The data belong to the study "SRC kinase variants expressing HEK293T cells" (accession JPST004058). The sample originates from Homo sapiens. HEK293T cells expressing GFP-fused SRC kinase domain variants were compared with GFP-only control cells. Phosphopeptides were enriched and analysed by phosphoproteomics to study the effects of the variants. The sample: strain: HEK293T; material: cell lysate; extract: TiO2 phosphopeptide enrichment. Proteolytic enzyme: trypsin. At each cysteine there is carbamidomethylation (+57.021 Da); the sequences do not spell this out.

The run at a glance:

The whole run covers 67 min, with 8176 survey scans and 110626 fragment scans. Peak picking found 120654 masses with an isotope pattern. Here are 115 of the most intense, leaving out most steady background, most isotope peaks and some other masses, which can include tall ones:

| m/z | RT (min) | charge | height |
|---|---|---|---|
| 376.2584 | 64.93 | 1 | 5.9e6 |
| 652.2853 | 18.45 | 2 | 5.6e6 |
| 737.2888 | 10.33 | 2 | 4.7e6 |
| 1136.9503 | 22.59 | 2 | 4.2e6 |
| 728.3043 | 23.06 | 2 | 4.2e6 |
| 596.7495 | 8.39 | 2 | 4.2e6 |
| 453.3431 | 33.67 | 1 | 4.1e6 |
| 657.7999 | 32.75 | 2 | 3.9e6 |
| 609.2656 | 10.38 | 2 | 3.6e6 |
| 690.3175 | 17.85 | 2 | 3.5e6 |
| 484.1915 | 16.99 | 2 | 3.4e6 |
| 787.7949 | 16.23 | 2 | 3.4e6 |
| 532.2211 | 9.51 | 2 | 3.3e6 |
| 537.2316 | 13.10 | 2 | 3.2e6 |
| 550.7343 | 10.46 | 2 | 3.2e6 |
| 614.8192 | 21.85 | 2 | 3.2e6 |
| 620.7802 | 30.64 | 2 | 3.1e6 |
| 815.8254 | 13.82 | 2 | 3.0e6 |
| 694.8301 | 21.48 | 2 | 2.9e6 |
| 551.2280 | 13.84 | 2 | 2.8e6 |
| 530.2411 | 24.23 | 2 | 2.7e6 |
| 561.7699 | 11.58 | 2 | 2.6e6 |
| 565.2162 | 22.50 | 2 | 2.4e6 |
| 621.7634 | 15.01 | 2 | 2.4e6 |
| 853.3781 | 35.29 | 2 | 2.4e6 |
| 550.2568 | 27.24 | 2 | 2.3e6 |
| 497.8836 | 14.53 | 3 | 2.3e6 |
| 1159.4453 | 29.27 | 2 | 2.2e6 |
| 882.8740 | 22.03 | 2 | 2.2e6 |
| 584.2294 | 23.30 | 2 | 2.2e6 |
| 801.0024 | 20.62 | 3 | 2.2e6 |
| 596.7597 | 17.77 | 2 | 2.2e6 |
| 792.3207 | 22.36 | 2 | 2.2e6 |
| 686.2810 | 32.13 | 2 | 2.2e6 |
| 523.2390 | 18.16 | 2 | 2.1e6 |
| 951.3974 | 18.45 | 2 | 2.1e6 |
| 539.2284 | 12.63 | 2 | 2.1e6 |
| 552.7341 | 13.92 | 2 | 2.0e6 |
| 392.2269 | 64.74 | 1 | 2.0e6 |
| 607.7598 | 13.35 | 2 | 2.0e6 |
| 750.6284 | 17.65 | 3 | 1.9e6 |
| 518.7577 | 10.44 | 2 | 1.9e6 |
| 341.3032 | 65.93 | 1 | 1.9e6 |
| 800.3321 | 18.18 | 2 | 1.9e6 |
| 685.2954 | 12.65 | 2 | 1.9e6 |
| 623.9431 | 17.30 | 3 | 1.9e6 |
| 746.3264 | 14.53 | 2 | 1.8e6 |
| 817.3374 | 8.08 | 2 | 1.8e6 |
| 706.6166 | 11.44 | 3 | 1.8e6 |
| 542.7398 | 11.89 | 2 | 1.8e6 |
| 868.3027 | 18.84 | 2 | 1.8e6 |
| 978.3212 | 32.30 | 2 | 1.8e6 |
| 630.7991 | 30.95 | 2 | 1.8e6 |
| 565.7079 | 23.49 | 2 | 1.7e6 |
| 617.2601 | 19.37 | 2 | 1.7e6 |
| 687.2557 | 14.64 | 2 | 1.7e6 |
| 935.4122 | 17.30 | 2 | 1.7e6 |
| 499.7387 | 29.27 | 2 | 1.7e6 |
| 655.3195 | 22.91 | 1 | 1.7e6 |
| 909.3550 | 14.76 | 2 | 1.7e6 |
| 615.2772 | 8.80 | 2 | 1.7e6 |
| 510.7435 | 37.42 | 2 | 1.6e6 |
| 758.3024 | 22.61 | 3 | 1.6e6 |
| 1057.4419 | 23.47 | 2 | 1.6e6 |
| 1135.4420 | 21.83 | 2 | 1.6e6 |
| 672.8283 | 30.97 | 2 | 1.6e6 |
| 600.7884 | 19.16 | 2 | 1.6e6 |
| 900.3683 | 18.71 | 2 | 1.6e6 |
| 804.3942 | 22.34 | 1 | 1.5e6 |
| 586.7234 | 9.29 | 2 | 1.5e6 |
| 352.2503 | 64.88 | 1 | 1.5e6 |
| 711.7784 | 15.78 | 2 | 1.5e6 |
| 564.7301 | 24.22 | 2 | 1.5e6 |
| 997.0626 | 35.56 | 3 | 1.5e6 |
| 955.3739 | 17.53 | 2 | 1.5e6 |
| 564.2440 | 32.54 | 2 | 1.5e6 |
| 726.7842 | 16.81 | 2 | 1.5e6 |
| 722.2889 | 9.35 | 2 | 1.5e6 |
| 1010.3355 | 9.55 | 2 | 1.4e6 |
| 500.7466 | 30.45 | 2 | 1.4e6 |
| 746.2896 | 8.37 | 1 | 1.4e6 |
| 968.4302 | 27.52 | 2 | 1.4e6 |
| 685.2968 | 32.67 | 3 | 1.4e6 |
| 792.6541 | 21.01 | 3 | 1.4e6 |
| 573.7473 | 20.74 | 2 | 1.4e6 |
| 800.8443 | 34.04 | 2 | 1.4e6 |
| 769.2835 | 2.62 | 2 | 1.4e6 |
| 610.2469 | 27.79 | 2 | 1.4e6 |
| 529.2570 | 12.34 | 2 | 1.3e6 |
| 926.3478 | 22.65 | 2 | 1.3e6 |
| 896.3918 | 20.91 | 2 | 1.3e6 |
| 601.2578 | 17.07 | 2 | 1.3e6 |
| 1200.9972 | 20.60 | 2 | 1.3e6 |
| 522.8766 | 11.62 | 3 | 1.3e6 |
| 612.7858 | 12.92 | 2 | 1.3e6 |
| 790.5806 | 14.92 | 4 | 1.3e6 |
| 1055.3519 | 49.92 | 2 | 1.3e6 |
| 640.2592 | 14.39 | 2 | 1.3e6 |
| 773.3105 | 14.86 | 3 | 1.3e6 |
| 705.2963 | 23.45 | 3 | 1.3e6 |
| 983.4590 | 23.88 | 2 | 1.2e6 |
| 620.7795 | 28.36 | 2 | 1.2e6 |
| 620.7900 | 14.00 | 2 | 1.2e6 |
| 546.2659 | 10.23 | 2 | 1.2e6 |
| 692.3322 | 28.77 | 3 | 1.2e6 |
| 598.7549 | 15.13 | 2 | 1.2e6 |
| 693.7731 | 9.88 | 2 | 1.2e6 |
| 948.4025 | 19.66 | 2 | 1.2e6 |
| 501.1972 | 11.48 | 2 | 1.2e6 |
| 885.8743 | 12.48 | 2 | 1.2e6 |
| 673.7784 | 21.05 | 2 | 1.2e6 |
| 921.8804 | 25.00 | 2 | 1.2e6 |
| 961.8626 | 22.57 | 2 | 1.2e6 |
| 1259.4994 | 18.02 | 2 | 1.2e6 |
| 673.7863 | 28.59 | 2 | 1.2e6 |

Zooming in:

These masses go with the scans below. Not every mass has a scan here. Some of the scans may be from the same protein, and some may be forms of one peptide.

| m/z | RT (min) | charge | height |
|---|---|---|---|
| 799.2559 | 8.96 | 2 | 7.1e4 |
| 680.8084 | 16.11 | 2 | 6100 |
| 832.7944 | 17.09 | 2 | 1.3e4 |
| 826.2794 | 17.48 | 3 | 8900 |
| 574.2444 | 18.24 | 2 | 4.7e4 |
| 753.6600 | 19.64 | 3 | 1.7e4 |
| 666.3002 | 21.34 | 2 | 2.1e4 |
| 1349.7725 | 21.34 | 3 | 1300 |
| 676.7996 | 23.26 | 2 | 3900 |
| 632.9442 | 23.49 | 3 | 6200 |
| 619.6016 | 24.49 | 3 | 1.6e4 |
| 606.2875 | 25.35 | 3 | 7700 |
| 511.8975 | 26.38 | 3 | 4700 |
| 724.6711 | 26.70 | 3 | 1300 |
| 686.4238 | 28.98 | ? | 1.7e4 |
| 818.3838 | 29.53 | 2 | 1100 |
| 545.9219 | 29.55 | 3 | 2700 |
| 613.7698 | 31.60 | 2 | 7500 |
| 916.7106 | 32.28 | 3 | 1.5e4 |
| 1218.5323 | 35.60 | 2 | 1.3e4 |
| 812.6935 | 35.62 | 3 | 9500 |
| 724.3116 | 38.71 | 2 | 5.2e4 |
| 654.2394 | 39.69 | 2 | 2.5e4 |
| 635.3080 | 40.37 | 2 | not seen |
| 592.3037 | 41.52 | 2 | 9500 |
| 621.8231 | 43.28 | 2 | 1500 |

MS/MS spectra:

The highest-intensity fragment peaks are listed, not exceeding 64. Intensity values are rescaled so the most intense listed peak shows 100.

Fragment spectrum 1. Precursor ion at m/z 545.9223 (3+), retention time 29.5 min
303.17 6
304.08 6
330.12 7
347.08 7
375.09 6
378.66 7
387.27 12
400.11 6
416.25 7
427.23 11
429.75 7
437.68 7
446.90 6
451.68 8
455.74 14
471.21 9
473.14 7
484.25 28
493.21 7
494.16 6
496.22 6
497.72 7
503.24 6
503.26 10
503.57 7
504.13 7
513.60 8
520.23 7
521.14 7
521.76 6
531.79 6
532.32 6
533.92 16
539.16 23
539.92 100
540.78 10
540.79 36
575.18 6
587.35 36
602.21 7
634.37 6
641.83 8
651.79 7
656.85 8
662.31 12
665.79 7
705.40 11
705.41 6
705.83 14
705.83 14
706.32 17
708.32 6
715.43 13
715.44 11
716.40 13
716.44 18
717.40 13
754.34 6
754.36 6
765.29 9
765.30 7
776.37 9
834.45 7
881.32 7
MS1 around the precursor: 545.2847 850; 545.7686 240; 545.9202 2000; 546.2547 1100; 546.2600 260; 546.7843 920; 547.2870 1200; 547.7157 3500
Peptide call: QPSY[+79.9663]IGGHEGLELR
Confidence in the match: 0.98
From: Chromodomain-helicase-DNA-binding protein 1 (CHD1, O14646)
Labelled peaks: 427.23: y7^2+, 451.68: b8-H2O^2+, 455.74: y8^2+, 484.25: y9^2+, 503.24: y13^3+, 503.57: y13^3+ isotope, 531.79: y10-H2O^2+, 539.16: b4-NH3, 539.92: precursor-H2O^3+, 540.79: y10^2+, 587.35: y5, 662.31: y11^2+, 705.83: y12^2+, 706.32: y12^2+ isotope, 716.40: y6, 754.36: y13^2+, 765.30: b7-H2O

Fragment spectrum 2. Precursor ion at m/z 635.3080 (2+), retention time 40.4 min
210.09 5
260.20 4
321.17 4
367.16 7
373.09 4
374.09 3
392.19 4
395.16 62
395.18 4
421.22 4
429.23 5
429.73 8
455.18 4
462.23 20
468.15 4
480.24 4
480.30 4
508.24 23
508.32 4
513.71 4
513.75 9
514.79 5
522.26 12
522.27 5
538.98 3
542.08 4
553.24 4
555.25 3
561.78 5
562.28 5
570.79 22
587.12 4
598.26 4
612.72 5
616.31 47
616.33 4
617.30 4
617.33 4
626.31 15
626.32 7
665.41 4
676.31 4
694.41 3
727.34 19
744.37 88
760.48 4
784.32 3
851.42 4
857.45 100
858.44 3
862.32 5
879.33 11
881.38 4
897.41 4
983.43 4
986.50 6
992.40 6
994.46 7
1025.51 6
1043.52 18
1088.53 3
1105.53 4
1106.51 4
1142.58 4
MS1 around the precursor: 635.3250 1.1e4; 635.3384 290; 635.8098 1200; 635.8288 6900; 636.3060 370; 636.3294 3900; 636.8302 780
Peptide call: EPGEIQY[+79.9663]LIK
Confidence in the match: 0.99
From: Chromodomain-helicase-DNA-binding protein 1 (CHD1, O14646)
Labelled peaks: 260.20: y2, 395.16: b4-H2O, 429.23: y6^2+, 508.24: b5-H2O, 513.75: y8-NH3^2+, 522.26: y8^2+, 561.78: y9-H2O^2+, 562.28: y9-H2O^2+ isotope, 570.79: y9^2+, 598.26: internal IQY[+79.9663]L, 616.31: y4, 626.31: precursor-H2O^2+, 727.34: y5-NH3, 744.37: y5, 857.45: y6, 879.33: b7-H2O, 986.50: y7, 992.40: b8-H2O, 1025.51: y8-H2O, 1043.52: y8

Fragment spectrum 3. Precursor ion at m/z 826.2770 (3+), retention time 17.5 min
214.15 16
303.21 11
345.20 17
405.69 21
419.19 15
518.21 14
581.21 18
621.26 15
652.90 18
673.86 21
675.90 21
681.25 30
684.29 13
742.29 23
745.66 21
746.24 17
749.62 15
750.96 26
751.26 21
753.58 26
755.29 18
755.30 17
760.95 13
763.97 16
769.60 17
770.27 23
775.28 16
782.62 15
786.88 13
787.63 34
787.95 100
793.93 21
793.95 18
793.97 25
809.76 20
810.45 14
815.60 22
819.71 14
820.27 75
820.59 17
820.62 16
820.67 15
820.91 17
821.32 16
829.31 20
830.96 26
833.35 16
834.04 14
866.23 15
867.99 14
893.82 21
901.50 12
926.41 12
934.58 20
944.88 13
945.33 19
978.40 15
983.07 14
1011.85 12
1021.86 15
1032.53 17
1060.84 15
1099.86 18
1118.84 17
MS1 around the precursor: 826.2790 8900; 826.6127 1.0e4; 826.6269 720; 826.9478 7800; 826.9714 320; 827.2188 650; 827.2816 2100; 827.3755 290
Peptide call: QIDS[+79.9663]S[+79.9663]EEDDDEEDYDNDKR
Confidence in the match: 0.55
Also possible: QIDSS[+79.9663]EEDDDEEDY[+79.9663]DNDKR (0.15); QIDS[+79.9663]SEEDDDEEDY[+79.9663]DNDKR (0.15)
The peaks do not settle the modification site.
From: Chromodomain-helicase-DNA-binding protein 1 (CHD1, O14646)
Labelled peaks (first sequence): 214.15: a2, 303.21: y2, 405.69: y6^2+, 820.27: precursor-H2O^3+, 820.59: precursor-NH3^3+, 829.31: y13^2+, 893.82: y14^2+, 1011.85: y16-H3PO4^2+, 1060.84: y16^2+

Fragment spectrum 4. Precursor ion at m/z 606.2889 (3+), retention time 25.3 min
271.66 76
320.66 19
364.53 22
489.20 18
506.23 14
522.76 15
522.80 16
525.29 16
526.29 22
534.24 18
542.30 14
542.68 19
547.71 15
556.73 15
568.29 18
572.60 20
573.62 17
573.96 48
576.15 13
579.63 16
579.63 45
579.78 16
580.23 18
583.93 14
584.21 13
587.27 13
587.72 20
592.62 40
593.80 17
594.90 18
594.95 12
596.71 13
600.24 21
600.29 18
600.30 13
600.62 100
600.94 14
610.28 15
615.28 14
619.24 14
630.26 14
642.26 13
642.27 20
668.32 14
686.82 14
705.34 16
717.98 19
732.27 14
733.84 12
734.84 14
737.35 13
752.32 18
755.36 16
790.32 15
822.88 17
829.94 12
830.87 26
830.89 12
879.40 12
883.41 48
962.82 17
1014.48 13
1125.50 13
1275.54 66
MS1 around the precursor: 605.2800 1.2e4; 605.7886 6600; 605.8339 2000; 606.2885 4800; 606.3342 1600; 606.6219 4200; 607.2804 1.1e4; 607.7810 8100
Peptide call: REY[+79.9663]LLQYNDPNRR
Confidence in the match: 0.90
From: NADH dehydrogenase [ubiquinone] 1 beta subcomplex subunit 4 (NDUFB4, O95168)
Labelled peaks: 271.66: y4^2+, 320.66: y5-NH3^2+, 522.76: y8-H2O^2+, 525.29: y4-NH3, 542.30: y4, 573.62: precursor-H3PO4^3+, 579.78: y9-NH3^2+, 600.29: precursor-H2O^3+, 600.62: precursor-NH3^3+, 642.26: b4, 737.35: b5-H2O, 755.36: b5, 830.87: y12^2+, 883.41: b6, 1275.54: b9

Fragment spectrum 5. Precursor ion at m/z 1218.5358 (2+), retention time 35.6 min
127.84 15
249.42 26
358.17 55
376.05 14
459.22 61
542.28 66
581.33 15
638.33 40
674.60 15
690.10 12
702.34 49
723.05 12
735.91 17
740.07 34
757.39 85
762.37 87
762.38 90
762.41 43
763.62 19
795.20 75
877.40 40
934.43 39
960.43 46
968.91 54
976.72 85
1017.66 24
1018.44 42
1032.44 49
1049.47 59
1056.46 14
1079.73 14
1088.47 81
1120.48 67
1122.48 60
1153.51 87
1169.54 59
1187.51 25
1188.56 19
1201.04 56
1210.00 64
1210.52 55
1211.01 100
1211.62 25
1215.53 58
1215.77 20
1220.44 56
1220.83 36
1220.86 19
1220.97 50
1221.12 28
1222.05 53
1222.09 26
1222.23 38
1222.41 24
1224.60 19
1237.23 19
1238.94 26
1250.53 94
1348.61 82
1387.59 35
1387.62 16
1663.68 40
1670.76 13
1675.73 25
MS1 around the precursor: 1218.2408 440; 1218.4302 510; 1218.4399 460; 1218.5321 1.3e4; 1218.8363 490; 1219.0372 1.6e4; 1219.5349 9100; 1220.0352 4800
Peptide call: GATGATTTIY[+79.9663]AVEADGDPNAGFEK
Confidence in the match: 0.60
Also possible: GATGATTT[+79.9663]IYAVEADGDPNAGFEK (0.20); GATGATT[+79.9663]TIYAVEADGDPNAGFEK (0.10)
The peaks do not settle the modification site.
From: Chromodomain-helicase-DNA-binding protein 1 (CHD1, O14646)
Labelled peaks (first sequence): 358.17: b5, 459.22: b6, 762.38: y7, 877.40: y8, 934.43: y9, 1032.44: y10-NH3, 1049.47: y10, 1088.47: b11, 1120.48: y11, 1169.54: precursor-H3PO4^2+, 1187.51: b12, 1210.00: precursor-NH3^2+, 1348.61: y13, 1387.62: b14

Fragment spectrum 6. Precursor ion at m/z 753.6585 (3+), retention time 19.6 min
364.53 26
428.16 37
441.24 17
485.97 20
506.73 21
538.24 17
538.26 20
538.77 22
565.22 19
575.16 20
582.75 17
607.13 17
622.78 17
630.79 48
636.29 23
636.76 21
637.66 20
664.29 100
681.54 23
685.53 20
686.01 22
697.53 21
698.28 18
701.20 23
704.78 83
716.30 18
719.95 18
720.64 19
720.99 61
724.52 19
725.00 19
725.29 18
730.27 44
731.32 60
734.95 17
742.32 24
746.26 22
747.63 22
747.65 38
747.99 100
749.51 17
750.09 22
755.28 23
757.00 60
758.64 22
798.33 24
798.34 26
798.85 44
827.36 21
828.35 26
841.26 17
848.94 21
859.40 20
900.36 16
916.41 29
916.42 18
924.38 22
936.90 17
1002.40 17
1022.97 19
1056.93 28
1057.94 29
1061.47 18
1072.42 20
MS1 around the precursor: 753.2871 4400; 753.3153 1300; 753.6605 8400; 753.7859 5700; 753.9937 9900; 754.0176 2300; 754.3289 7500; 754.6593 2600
Peptide call: LY[+79.9663]AHVYGN[+0.9840]GQSEKPDENEK
Confidence in the match: 0.65
Also possible: anything else (0.35)
From: Tetratricopeptide repeat protein 27 (TTC27, Q6P3X3), if the peptide is right
Labelled peaks: 428.16: b3, 538.24: y9^2+, 565.22: b4, 630.79: y11^2+, 636.29: a5, 664.29: b5, 720.99: precursor-H3PO4^3+, 731.32: y6, 747.65: precursor-H2O^3+, 747.99: precursor-NH3^3+, 798.34: y14^2+, 798.85: y14^2+ isotope, 827.36: b6, 859.40: y7, 916.41: y16^2+, 1056.93: b18^2+

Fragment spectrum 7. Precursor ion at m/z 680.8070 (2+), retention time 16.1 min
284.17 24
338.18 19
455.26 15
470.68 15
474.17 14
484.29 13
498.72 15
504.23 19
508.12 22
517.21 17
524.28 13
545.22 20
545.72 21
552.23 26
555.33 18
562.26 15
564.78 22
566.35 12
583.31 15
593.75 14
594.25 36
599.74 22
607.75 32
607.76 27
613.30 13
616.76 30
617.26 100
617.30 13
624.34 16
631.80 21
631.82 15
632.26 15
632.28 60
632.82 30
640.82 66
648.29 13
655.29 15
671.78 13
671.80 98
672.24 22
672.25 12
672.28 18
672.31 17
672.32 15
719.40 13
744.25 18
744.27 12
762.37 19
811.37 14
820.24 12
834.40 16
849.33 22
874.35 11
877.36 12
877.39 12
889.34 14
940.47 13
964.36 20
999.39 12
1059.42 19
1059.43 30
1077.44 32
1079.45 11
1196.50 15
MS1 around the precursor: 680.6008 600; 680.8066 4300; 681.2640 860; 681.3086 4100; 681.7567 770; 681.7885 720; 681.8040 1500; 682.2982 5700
Peptide call: GREY[+79.9663]GYASLHK
Confidence in the match: 0.65
Also possible: GREYGY[+79.9663]ASLHK (0.35)
The peaks do not settle the modification site.
From: Chromodomain-helicase-DNA-binding protein 1 (CHD1, O14646)
Labelled peaks (first sequence): 284.17: y2, 474.17: b8-NH3^2+, 484.29: y4, 555.33: y5, 607.75: b10^2+, 631.82: precursor-H3PO4^2+, 671.80: precursor-H2O^2+, 964.36: b8, 1059.43: b9-H2O, 1077.44: b9, 1196.50: b10-H2O

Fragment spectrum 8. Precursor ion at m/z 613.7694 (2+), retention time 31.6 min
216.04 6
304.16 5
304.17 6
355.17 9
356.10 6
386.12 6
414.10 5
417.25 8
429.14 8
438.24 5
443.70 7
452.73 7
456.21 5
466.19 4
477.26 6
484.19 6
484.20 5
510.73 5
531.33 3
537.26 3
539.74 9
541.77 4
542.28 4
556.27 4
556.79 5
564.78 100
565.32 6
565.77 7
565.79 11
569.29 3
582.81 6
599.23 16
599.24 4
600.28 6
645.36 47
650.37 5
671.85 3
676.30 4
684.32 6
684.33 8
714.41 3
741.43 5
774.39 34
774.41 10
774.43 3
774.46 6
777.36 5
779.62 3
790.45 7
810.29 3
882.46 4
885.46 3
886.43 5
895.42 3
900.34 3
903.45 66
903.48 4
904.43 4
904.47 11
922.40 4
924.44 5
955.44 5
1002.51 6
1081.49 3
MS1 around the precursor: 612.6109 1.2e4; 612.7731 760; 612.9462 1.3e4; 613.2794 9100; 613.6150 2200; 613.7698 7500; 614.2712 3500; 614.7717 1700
Peptide call: GS[+79.9663]VEEDILER
Confidence in the match: 0.99
From: Chromodomain-helicase-DNA-binding protein 1 (CHD1, O14646)
Labelled peaks: 304.16: y2, 355.17: b4-H3PO4, 417.25: y3, 484.20: b5-H3PO4, 564.78: precursor-H3PO4^2+, 599.23: b6-H3PO4, 645.36: y5, 774.39: y6, 810.29: b7, 903.45: y7, 1002.51: y8

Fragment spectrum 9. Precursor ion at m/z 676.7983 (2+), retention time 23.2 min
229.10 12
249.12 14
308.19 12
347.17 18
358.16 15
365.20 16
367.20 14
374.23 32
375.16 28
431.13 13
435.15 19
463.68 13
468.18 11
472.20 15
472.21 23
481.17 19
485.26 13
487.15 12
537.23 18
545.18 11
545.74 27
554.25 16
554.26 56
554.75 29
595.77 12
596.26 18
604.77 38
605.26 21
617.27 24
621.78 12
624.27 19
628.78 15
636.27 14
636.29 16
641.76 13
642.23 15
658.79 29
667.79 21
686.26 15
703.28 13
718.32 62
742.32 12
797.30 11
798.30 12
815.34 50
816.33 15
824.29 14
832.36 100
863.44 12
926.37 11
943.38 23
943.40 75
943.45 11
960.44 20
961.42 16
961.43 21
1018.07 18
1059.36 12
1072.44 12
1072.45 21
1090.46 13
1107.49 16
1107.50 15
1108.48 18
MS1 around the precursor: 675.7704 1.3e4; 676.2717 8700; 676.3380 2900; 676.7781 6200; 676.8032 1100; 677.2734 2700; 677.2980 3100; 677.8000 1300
Peptide call: GSTFQNTY[+79.9663]NLK
Confidence in the match: 0.99
From: Serine/threonine-protein phosphatase 2A regulatory subunit B'' subunit alpha (PPP2R3A, Q06190)
Labelled peaks: 375.16: b4-H2O, 472.20: y7-NH3^2+, 545.74: y8-NH3^2+, 554.25: y8^2+, 595.77: y9-H2O^2+, 596.26: y9-NH3^2+, 604.77: y9^2+, 617.27: y4, 718.32: y5, 815.34: y6-NH3, 832.36: y6, 943.40: y7-NH3, 1090.46: y8-NH3, 1107.49: y8, 1108.48: y8 isotope

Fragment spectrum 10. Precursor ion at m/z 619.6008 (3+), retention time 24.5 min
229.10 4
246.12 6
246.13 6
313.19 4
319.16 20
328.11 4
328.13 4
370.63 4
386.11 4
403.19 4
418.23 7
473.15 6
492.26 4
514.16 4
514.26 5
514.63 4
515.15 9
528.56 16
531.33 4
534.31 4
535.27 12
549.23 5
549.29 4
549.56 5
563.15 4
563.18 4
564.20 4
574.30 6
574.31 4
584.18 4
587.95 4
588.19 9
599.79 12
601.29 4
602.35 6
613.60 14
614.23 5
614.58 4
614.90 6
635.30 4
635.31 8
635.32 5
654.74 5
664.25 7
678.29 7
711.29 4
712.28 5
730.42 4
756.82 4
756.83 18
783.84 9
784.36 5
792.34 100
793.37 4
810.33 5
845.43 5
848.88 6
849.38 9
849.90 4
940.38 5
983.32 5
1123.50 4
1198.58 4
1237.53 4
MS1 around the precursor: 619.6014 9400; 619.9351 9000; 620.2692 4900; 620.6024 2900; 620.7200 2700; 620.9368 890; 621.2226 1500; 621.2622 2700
Peptide call: CIAY[+79.9663]AESHDQALVGDK
Confidence in the match: 0.99
From: 1,4-alpha-glucan-branching enzyme (GBE1, Q04446)
Labelled peaks: 246.13: a2, 319.16: y3, 386.11: internal AY[+79.9663]A, 418.23: y4, 515.15: internal AY[+79.9663]AE, 528.56: y14^3+, 535.27: y10^2+, 564.20: b9^2+, 588.19: b4, 599.79: y11^2+, 602.35: y6, 613.60: precursor-H2O^3+, 635.31: y12^2+, 654.74: b11-H2O^2+, 711.29: b12-H2O^2+, 730.42: y7, 756.82: y13^2+, 783.84: y14-NH3^2+, 792.34: y14^2+, 845.43: y8, 848.88: y15^2+, 849.38: y15^2+ isotope, 1198.58: y11

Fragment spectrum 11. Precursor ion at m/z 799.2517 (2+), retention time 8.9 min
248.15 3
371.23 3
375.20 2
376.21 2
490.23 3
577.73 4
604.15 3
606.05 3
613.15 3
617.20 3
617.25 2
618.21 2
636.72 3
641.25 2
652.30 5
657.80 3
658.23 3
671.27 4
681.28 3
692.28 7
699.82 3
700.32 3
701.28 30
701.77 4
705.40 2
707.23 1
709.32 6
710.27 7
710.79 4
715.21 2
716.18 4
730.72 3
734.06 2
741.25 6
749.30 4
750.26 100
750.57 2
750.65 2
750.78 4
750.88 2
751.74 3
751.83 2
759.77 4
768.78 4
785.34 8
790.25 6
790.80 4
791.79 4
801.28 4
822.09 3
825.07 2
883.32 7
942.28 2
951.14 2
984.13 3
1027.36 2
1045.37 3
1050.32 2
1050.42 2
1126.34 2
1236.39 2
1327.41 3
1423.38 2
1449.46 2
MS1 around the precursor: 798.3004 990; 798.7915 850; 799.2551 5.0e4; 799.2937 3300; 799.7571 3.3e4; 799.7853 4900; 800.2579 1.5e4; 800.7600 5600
Peptide call: unassigned

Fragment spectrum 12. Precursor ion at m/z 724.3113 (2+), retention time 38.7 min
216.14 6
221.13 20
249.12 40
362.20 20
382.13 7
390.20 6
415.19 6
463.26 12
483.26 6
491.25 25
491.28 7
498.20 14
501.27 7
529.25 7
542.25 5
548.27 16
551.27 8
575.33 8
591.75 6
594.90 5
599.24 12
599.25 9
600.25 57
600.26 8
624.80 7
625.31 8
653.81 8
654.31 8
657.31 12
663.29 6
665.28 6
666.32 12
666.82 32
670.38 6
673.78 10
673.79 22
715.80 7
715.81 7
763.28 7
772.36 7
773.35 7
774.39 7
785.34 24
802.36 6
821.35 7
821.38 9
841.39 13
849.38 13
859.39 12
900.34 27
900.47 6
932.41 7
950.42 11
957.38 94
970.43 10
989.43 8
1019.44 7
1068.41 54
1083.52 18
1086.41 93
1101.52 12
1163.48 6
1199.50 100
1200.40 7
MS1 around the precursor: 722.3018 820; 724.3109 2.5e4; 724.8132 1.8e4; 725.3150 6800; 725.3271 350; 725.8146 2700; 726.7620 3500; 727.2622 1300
Peptide call: TFLEGDWTS[+79.9663]PSK
Confidence in the match: 0.60
Also possible: TFLEGDWTSPS[+79.9663]K (0.40)
The peaks do not settle the modification site.
From: Putative RNA-binding protein 15B (RBM15B, Q8NDT2)
Labelled peaks (first sequence): 221.13: a2, 249.12: b2, 362.20: b3, 463.26: a4, 491.25: b4, 498.20: y4, 501.27: y5-H3PO4, 548.27: b5, 551.27: y10-H3PO4^2+, 591.75: y10-NH3^2+, 599.25: y5, 600.25: y10^2+, 624.80: y11-H3PO4^2+, 663.29: b6, 665.28: y11-NH3^2+, 673.79: y11^2+, 715.80: precursor-NH3^2+, 785.34: y6, 802.36: y7-H3PO4, 821.38: a7, 849.38: b7, 859.39: y8-H3PO4, 900.34: y7, 932.41: b8-H2O, 950.42: b8, 957.38: y8, 1019.44: b9-H3PO4, 1068.41: y9-H2O, 1086.41: y9, 1101.52: y10-H3PO4, 1199.50: y10

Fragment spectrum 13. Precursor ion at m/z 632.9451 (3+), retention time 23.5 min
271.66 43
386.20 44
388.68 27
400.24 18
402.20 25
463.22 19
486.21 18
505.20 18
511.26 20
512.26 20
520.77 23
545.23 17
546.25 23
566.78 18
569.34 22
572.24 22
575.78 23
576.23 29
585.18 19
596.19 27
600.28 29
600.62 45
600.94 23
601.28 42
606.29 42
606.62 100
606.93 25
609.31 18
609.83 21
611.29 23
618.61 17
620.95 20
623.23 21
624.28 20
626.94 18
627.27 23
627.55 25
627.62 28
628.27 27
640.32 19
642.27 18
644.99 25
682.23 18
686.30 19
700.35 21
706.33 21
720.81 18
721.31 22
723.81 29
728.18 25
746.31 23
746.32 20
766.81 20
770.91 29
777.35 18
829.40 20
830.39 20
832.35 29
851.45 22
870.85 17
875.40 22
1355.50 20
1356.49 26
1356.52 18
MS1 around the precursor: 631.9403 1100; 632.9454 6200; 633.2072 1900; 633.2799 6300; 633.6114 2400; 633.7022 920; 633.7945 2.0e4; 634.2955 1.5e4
Compared with scan 4, the neutral mass is about 79.97 Da heavier. The peaks in common include that scan's b4 and y4^2+. Moved by the same mass, divided by the ion's charge: scan 4's b9 to 1355.50, y12^2+ to 870.85.
Peptide call: REY[+79.9663]LLQY[+79.9663]NDPNRR
Confidence in the match: 0.90
From: NADH dehydrogenase [ubiquinone] 1 beta subcomplex subunit 4 (NDUFB4, O95168)
Labelled peaks: 271.66: y4^2+, 386.20: y6^2+, 600.28: precursor-H3PO4^3+, 600.62: precursor-H3PO4^3+ isotope, 626.94: precursor-H2O^3+, 627.27: precursor-NH3^3+, 628.27: y9^2+, 640.32: y5-NH3, 642.27: b4, 870.85: y12^2+, 1355.50: b9, 1356.49: b9 isotope

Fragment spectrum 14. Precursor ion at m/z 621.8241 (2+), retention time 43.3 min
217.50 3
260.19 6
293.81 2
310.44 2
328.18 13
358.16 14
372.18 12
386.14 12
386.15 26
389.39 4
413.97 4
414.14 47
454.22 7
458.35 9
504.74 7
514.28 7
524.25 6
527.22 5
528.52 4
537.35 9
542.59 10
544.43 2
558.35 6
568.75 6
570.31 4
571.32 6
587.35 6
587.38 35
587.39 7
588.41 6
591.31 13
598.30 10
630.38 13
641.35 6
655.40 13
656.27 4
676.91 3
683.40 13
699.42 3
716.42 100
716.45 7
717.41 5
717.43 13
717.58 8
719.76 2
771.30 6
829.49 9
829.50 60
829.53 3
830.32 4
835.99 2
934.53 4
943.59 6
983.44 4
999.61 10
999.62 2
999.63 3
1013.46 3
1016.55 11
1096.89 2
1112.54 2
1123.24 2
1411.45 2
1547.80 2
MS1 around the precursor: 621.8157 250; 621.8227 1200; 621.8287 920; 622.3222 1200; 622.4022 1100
Peptide call: Y[+79.9663]GIIEEVVIK
Confidence in the match: 0.99
From: Putative RNA-binding protein 15B (RBM15B, Q8NDT2)
Labelled peaks: 358.16: internal EEV, 386.15: a3, 414.14: b3, 527.22: b4, 587.38: y5, 656.27: b5, 716.42: y6, 829.50: y7, 983.44: b8, 999.61: y9

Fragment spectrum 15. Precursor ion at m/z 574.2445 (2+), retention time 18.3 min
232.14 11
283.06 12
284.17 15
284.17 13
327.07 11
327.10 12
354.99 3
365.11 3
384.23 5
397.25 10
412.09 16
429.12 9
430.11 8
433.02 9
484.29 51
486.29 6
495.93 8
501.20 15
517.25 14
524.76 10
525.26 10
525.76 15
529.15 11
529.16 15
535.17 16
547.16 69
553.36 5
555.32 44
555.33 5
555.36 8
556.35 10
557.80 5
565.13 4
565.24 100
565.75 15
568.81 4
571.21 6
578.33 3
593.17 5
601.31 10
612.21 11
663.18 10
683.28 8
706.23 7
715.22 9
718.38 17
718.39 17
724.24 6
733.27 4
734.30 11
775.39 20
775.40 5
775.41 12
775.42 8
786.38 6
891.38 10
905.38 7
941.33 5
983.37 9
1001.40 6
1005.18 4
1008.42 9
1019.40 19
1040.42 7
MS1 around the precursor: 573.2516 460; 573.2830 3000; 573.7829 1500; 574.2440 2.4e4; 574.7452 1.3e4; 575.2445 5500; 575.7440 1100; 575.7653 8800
Peptide call: EY[+79.9663]GYASLHK
Confidence in the match: 0.99
From: Chromodomain-helicase-DNA-binding protein 1 (CHD1, O14646)
Labelled peaks: 284.17: y2, 412.09: b3-H2O, 430.11: b3, 484.29: y4, 501.20: b8^2+, 525.26: precursor-H3PO4^2+, 555.32: y5, 565.24: precursor-H2O^2+, 593.17: b4, 718.39: y6, 775.41: y7, 983.37: b8-H2O, 1001.40: y8-NH3

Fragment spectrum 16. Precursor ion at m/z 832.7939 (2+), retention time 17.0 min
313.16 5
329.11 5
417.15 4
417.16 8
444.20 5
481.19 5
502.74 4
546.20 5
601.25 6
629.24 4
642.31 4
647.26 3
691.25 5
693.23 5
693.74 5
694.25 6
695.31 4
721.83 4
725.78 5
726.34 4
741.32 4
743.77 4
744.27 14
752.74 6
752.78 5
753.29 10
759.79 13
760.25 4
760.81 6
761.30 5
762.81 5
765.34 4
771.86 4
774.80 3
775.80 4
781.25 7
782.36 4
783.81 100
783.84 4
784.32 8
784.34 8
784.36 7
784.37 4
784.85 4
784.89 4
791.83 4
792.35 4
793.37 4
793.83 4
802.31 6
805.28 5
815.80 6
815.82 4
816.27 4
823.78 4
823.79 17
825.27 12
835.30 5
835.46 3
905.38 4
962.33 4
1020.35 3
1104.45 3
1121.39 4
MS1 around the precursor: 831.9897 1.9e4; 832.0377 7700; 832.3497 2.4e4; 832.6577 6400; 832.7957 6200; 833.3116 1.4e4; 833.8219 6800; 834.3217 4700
Peptide call: RSS[+79.9663]MSMEETEHTC
Confidence in the match: 0.50
Also possible: RS[+79.9663]SMSMEETEHTC (0.30); RSSMSMEET[+79.9663]EHTC (0.10); RSSMS[+79.9663]MEETEHTC (0.10)
The peaks do not settle the modification site.
From: Microphthalmia-associated transcription factor (MITF, O75030)
Labelled peaks (first sequence): 313.16: b3-H3PO4, 417.16: y3, 444.20: b4-H3PO4, 546.20: y4, 629.24: y5-H2O, 647.26: y5, 743.77: b12^2+, 760.25: b6, 783.81: precursor-H3PO4^2+, 823.79: precursor-H2O^2+

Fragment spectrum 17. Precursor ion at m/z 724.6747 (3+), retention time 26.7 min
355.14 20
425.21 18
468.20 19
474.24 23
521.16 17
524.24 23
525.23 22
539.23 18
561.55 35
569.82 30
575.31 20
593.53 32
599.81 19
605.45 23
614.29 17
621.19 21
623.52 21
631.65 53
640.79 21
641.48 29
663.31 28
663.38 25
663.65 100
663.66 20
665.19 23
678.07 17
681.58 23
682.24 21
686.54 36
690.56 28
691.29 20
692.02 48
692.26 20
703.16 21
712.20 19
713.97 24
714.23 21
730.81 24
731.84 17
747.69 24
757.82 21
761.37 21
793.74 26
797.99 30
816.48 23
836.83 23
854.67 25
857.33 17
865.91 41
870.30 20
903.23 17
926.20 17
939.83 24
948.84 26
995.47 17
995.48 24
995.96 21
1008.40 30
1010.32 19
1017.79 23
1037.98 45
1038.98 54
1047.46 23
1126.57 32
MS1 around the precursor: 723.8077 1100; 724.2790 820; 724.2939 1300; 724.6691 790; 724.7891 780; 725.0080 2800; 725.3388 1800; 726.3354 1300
Peptide call: not identified

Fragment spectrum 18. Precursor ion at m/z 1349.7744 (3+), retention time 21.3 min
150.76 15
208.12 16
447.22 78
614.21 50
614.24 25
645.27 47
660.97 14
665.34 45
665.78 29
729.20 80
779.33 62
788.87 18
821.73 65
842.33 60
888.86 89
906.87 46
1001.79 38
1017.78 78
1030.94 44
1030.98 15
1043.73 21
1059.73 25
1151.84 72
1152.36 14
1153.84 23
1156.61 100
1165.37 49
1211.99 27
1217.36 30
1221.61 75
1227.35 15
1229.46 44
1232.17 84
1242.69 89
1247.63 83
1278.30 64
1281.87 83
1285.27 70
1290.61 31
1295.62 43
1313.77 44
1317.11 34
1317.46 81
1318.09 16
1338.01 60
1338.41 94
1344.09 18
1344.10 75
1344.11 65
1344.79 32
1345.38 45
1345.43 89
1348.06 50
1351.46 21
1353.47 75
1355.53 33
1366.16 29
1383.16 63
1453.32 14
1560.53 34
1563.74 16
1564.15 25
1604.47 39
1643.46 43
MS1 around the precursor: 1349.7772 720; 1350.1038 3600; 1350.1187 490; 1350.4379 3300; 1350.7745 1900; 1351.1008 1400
Peptide call: LPEEDEEEEEEEEEGEDDEDADNDDNS[+79.9663]GCS[+79.9663]GENK
Confidence in the match: 0.60
Also possible: anything else (0.40)
From: Mesoderm induction early response protein 1 (MIER1, Q8N108), if the peptide is right
Labelled peaks: 447.22: y4, 614.21: y5, 821.73: y14^2+, 842.33: b7, 1151.84: y20^2+, 1227.35: y10, 1229.46: b10, 1317.11: precursor-H3PO4^3+, 1344.09: precursor-NH3^3+, 1345.38: y23^2+

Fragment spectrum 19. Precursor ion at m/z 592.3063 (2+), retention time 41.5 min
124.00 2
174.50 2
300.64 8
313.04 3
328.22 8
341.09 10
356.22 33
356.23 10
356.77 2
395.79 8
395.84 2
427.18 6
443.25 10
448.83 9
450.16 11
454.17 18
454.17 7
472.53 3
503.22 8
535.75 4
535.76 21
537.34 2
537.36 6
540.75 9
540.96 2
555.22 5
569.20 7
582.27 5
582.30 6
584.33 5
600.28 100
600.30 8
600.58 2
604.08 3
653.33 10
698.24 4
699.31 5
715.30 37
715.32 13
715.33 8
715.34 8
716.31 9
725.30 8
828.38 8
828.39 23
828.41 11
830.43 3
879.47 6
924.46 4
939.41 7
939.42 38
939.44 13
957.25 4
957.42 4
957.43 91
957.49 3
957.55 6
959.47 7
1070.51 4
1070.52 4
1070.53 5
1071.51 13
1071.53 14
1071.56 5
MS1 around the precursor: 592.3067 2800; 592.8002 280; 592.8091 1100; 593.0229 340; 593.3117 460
Peptide call: LLEIDPY[+79.9663]LK
Confidence in the match: 0.99
From: 1,4-alpha-glucan-branching enzyme (GBE1, Q04446)
Labelled peaks: 300.64: y4^2+, 328.22: a3, 341.09: internal PY[+79.9663], 356.22: b3, 454.17: internal PY[+79.9663]L, 503.22: y3, 535.76: y8^2+, 584.33: b5, 600.28: y4, 715.30: y5, 828.39: y6, 939.42: y7-H2O, 957.43: y7, 1070.52: y8

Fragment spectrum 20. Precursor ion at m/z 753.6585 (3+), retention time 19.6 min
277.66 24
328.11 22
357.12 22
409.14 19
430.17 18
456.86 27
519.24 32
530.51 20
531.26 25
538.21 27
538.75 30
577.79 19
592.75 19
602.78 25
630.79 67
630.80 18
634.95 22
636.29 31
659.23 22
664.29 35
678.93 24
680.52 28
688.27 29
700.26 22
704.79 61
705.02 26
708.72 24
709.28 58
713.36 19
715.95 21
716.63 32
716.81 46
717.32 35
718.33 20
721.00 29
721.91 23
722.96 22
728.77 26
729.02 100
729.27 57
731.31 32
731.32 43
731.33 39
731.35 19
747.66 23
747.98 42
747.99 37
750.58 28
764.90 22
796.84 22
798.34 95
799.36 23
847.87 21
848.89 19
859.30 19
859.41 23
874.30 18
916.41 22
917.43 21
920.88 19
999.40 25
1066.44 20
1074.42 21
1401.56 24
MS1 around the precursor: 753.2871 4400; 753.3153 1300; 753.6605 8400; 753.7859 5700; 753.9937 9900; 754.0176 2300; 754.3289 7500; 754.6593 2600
Peptide call: LY[+79.9663]AHVYGN[+0.9840]GQSEKPDENEK
Confidence in the match: 0.70
Also possible: anything else (0.30)
From: Tetratricopeptide repeat protein 27 (TTC27, Q6P3X3), if the peptide is right
Labelled peaks: 357.12: b2, 519.24: y4, 592.75: b10^2+, 630.79: y11^2+, 636.29: a5, 664.29: b5, 716.81: y13^2+, 721.00: precursor-H3PO4^3+, 731.32: y6, 747.66: precursor-H2O^3+, 747.98: precursor-NH3^3+, 747.99: precursor-H2O^3+ isotope, 798.34: y14^2+, 847.87: y15^2+, 859.41: y7, 916.41: y16^2+, 999.40: b8

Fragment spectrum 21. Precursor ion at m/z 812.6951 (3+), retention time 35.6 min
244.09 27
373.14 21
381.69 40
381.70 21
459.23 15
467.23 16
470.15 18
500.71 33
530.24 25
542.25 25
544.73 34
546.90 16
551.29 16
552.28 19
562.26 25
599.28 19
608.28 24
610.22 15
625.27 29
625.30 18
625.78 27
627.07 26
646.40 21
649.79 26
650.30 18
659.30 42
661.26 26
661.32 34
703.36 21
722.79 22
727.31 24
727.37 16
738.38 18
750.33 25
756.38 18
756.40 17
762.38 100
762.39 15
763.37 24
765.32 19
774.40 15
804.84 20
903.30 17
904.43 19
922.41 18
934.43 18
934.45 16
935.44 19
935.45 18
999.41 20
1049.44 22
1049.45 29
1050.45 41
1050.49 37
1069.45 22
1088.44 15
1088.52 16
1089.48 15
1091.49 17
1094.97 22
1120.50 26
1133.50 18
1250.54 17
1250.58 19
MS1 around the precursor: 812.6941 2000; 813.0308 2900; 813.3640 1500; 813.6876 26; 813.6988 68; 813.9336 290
Peptide call: GATGATTTIY[+79.9663]AVEADGDPNAGFEK
Confidence in the match: 0.90
From: Chromodomain-helicase-DNA-binding protein 1 (CHD1, O14646)
Labelled peaks: 373.14: internal EADG, 381.69: y7^2+, 459.23: b6, 542.25: b7-H2O, 551.29: y5, 625.27: y12^2+, 661.32: b8, 756.38: b9-H2O, 762.38: y7, 774.40: b9, 934.43: y9, 935.44: y9 isotope, 999.41: b10-H2O, 1049.45: y10, 1094.97: y21-H2O^2+, 1120.50: y11

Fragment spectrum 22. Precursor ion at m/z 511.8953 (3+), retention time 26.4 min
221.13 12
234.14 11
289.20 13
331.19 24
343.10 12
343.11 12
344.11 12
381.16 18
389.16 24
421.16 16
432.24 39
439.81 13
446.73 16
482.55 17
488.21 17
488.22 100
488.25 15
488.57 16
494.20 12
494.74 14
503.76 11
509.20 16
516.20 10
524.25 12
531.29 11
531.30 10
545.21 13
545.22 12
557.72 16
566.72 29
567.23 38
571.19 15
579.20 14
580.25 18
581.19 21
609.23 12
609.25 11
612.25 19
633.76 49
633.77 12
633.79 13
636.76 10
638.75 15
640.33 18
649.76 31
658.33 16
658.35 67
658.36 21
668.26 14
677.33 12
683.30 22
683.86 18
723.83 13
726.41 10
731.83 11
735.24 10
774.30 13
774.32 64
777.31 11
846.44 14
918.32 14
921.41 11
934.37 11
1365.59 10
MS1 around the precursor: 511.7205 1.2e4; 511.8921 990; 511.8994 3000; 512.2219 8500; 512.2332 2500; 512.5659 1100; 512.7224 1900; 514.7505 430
Peptide call: APVY[+79.9663]MPHPETPSK
Confidence in the match: 0.99
From: Calmodulin-regulated spectrin-associated protein 3 (CAMSAP3, Q9P1Y5)
Labelled peaks: 234.14: y2, 331.19: y3, 432.24: y4, 446.73: y8^2+, 488.22: y12^3+, 633.76: y10^2+, 640.33: y6-H2O, 658.35: y6, 683.30: y11^2+, 731.83: y12^2+, 1365.59: y11

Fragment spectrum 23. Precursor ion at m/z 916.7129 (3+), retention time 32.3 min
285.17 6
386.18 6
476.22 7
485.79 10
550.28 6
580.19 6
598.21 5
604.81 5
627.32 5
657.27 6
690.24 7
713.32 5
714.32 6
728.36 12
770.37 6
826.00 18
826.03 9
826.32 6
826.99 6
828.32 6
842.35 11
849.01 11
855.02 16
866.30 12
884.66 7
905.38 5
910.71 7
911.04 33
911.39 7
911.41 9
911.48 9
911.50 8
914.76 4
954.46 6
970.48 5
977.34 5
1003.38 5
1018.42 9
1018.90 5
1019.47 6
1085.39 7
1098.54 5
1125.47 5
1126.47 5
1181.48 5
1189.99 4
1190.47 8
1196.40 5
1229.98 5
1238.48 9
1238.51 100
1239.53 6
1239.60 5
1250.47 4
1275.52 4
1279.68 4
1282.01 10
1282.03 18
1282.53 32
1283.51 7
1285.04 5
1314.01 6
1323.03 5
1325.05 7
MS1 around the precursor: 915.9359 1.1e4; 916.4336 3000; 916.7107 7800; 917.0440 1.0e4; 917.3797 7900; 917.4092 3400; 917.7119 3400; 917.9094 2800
Peptide call: NASPEDVEY[+79.9663]YNCQQELTDDLHK
Confidence in the match: 0.60
Also possible: NASPEDVEYY[+79.9663]NCQQELTDDLHK (0.30)
The peaks do not settle the modification site.
From: Chromodomain-helicase-DNA-binding protein 1 (CHD1, O14646)
Labelled peaks (first sequence): 604.81: y10-H2O^2+, 713.32: b7, 728.36: y6, 826.00: y19^3+, 842.35: b8, 855.02: y20^3+, 910.71: precursor-H2O^3+, 911.04: precursor-NH3^3+, 970.48: y8, 1018.42: y15^2+, 1085.39: b9, 1098.54: y9, 1125.47: y17^2+, 1181.48: y18-NH3^2+, 1189.99: y18^2+, 1229.98: y19-NH3^2+, 1238.51: y19^2+, 1282.01: y20^2+

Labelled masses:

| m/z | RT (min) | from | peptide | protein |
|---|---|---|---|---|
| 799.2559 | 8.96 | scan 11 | unknown | - |
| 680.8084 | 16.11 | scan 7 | GREY[+79.9663]GYASLHK (site uncertain) | CHD1 |
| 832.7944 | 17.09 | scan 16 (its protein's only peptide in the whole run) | RSS[+79.9663]MSMEETEHTC (site uncertain) | MITF (rests on one peptide) |
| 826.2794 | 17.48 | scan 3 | QIDS[+79.9663]S[+79.9663]EEDDDEEDYDNDKR (site uncertain) | CHD1 |
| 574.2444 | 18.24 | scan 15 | EY[+79.9663]GYASLHK | CHD1 |
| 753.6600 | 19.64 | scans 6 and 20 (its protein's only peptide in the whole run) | LY[+79.9663]AHVYGN[+0.9840]GQSEKPDENEK (uncertain) | TTC27, if the peptide is right (rests on one peptide) |
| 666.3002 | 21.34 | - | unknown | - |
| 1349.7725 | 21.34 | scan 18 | LPEEDEEEEEEEEEGEDDEDADNDDNS[+79.9663]GCS[+79.9663]GENK (uncertain) | MIER1, if the peptide is right |
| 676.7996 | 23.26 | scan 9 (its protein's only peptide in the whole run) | GSTFQNTY[+79.9663]NLK | PPP2R3A (rests on one peptide) |
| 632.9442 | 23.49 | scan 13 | REY[+79.9663]LLQY[+79.9663]NDPNRR | NDUFB4 |
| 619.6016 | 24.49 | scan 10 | CIAY[+79.9663]AESHDQALVGDK | GBE1 |
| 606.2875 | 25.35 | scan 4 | REY[+79.9663]LLQYNDPNRR | NDUFB4 |
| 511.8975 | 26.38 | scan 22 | APVY[+79.9663]MPHPETPSK | CAMSAP3 |
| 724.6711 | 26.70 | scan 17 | unknown | - |
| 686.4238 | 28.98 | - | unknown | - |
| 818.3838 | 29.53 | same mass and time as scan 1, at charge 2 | QPSY[+79.9663]IGGHEGLELR | CHD1 |
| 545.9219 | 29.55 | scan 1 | QPSY[+79.9663]IGGHEGLELR | CHD1 |
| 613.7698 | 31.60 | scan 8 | GS[+79.9663]VEEDILER | CHD1 |
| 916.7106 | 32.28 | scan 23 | NASPEDVEY[+79.9663]YNCQQELTDDLHK (site uncertain) | CHD1 |
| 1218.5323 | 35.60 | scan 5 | GATGATTTIY[+79.9663]AVEADGDPNAGFEK (site uncertain) | CHD1 |
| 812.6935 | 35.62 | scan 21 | GATGATTTIY[+79.9663]AVEADGDPNAGFEK | CHD1 |
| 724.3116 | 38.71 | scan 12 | TFLEGDWTS[+79.9663]PSK (site uncertain) | RBM15B |
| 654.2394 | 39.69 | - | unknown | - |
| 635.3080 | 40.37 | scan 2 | EPGEIQY[+79.9663]LIK | CHD1 |
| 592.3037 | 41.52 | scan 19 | LLEIDPY[+79.9663]LK | GBE1 |
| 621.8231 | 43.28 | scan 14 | Y[+79.9663]GIIEEVVIK | RBM15B |

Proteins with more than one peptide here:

- Scans 1, 2, 3, 5, 7, 8, 15, 21 and 23: 8 peptides of Chromodomain-helicase-DNA-binding protein 1 (CHD1, O14646). These scans cover residues 212-230, 286-309, 312-321, 365-386, 469-482, 678-688 and 916-925 of its 1710 residues.
- Scans 10 and 19: 2 peptides of 1,4-alpha-glucan-branching enzyme (GBE1, Q04446). These scans cover residues 31-39 and 473-488 of its 702 residues.
- Scans 12 and 14: 2 peptides of Putative RNA-binding protein 15B (RBM15B, Q8NDT2). These scans cover residues 360-369 and 544-555 of its 890 residues.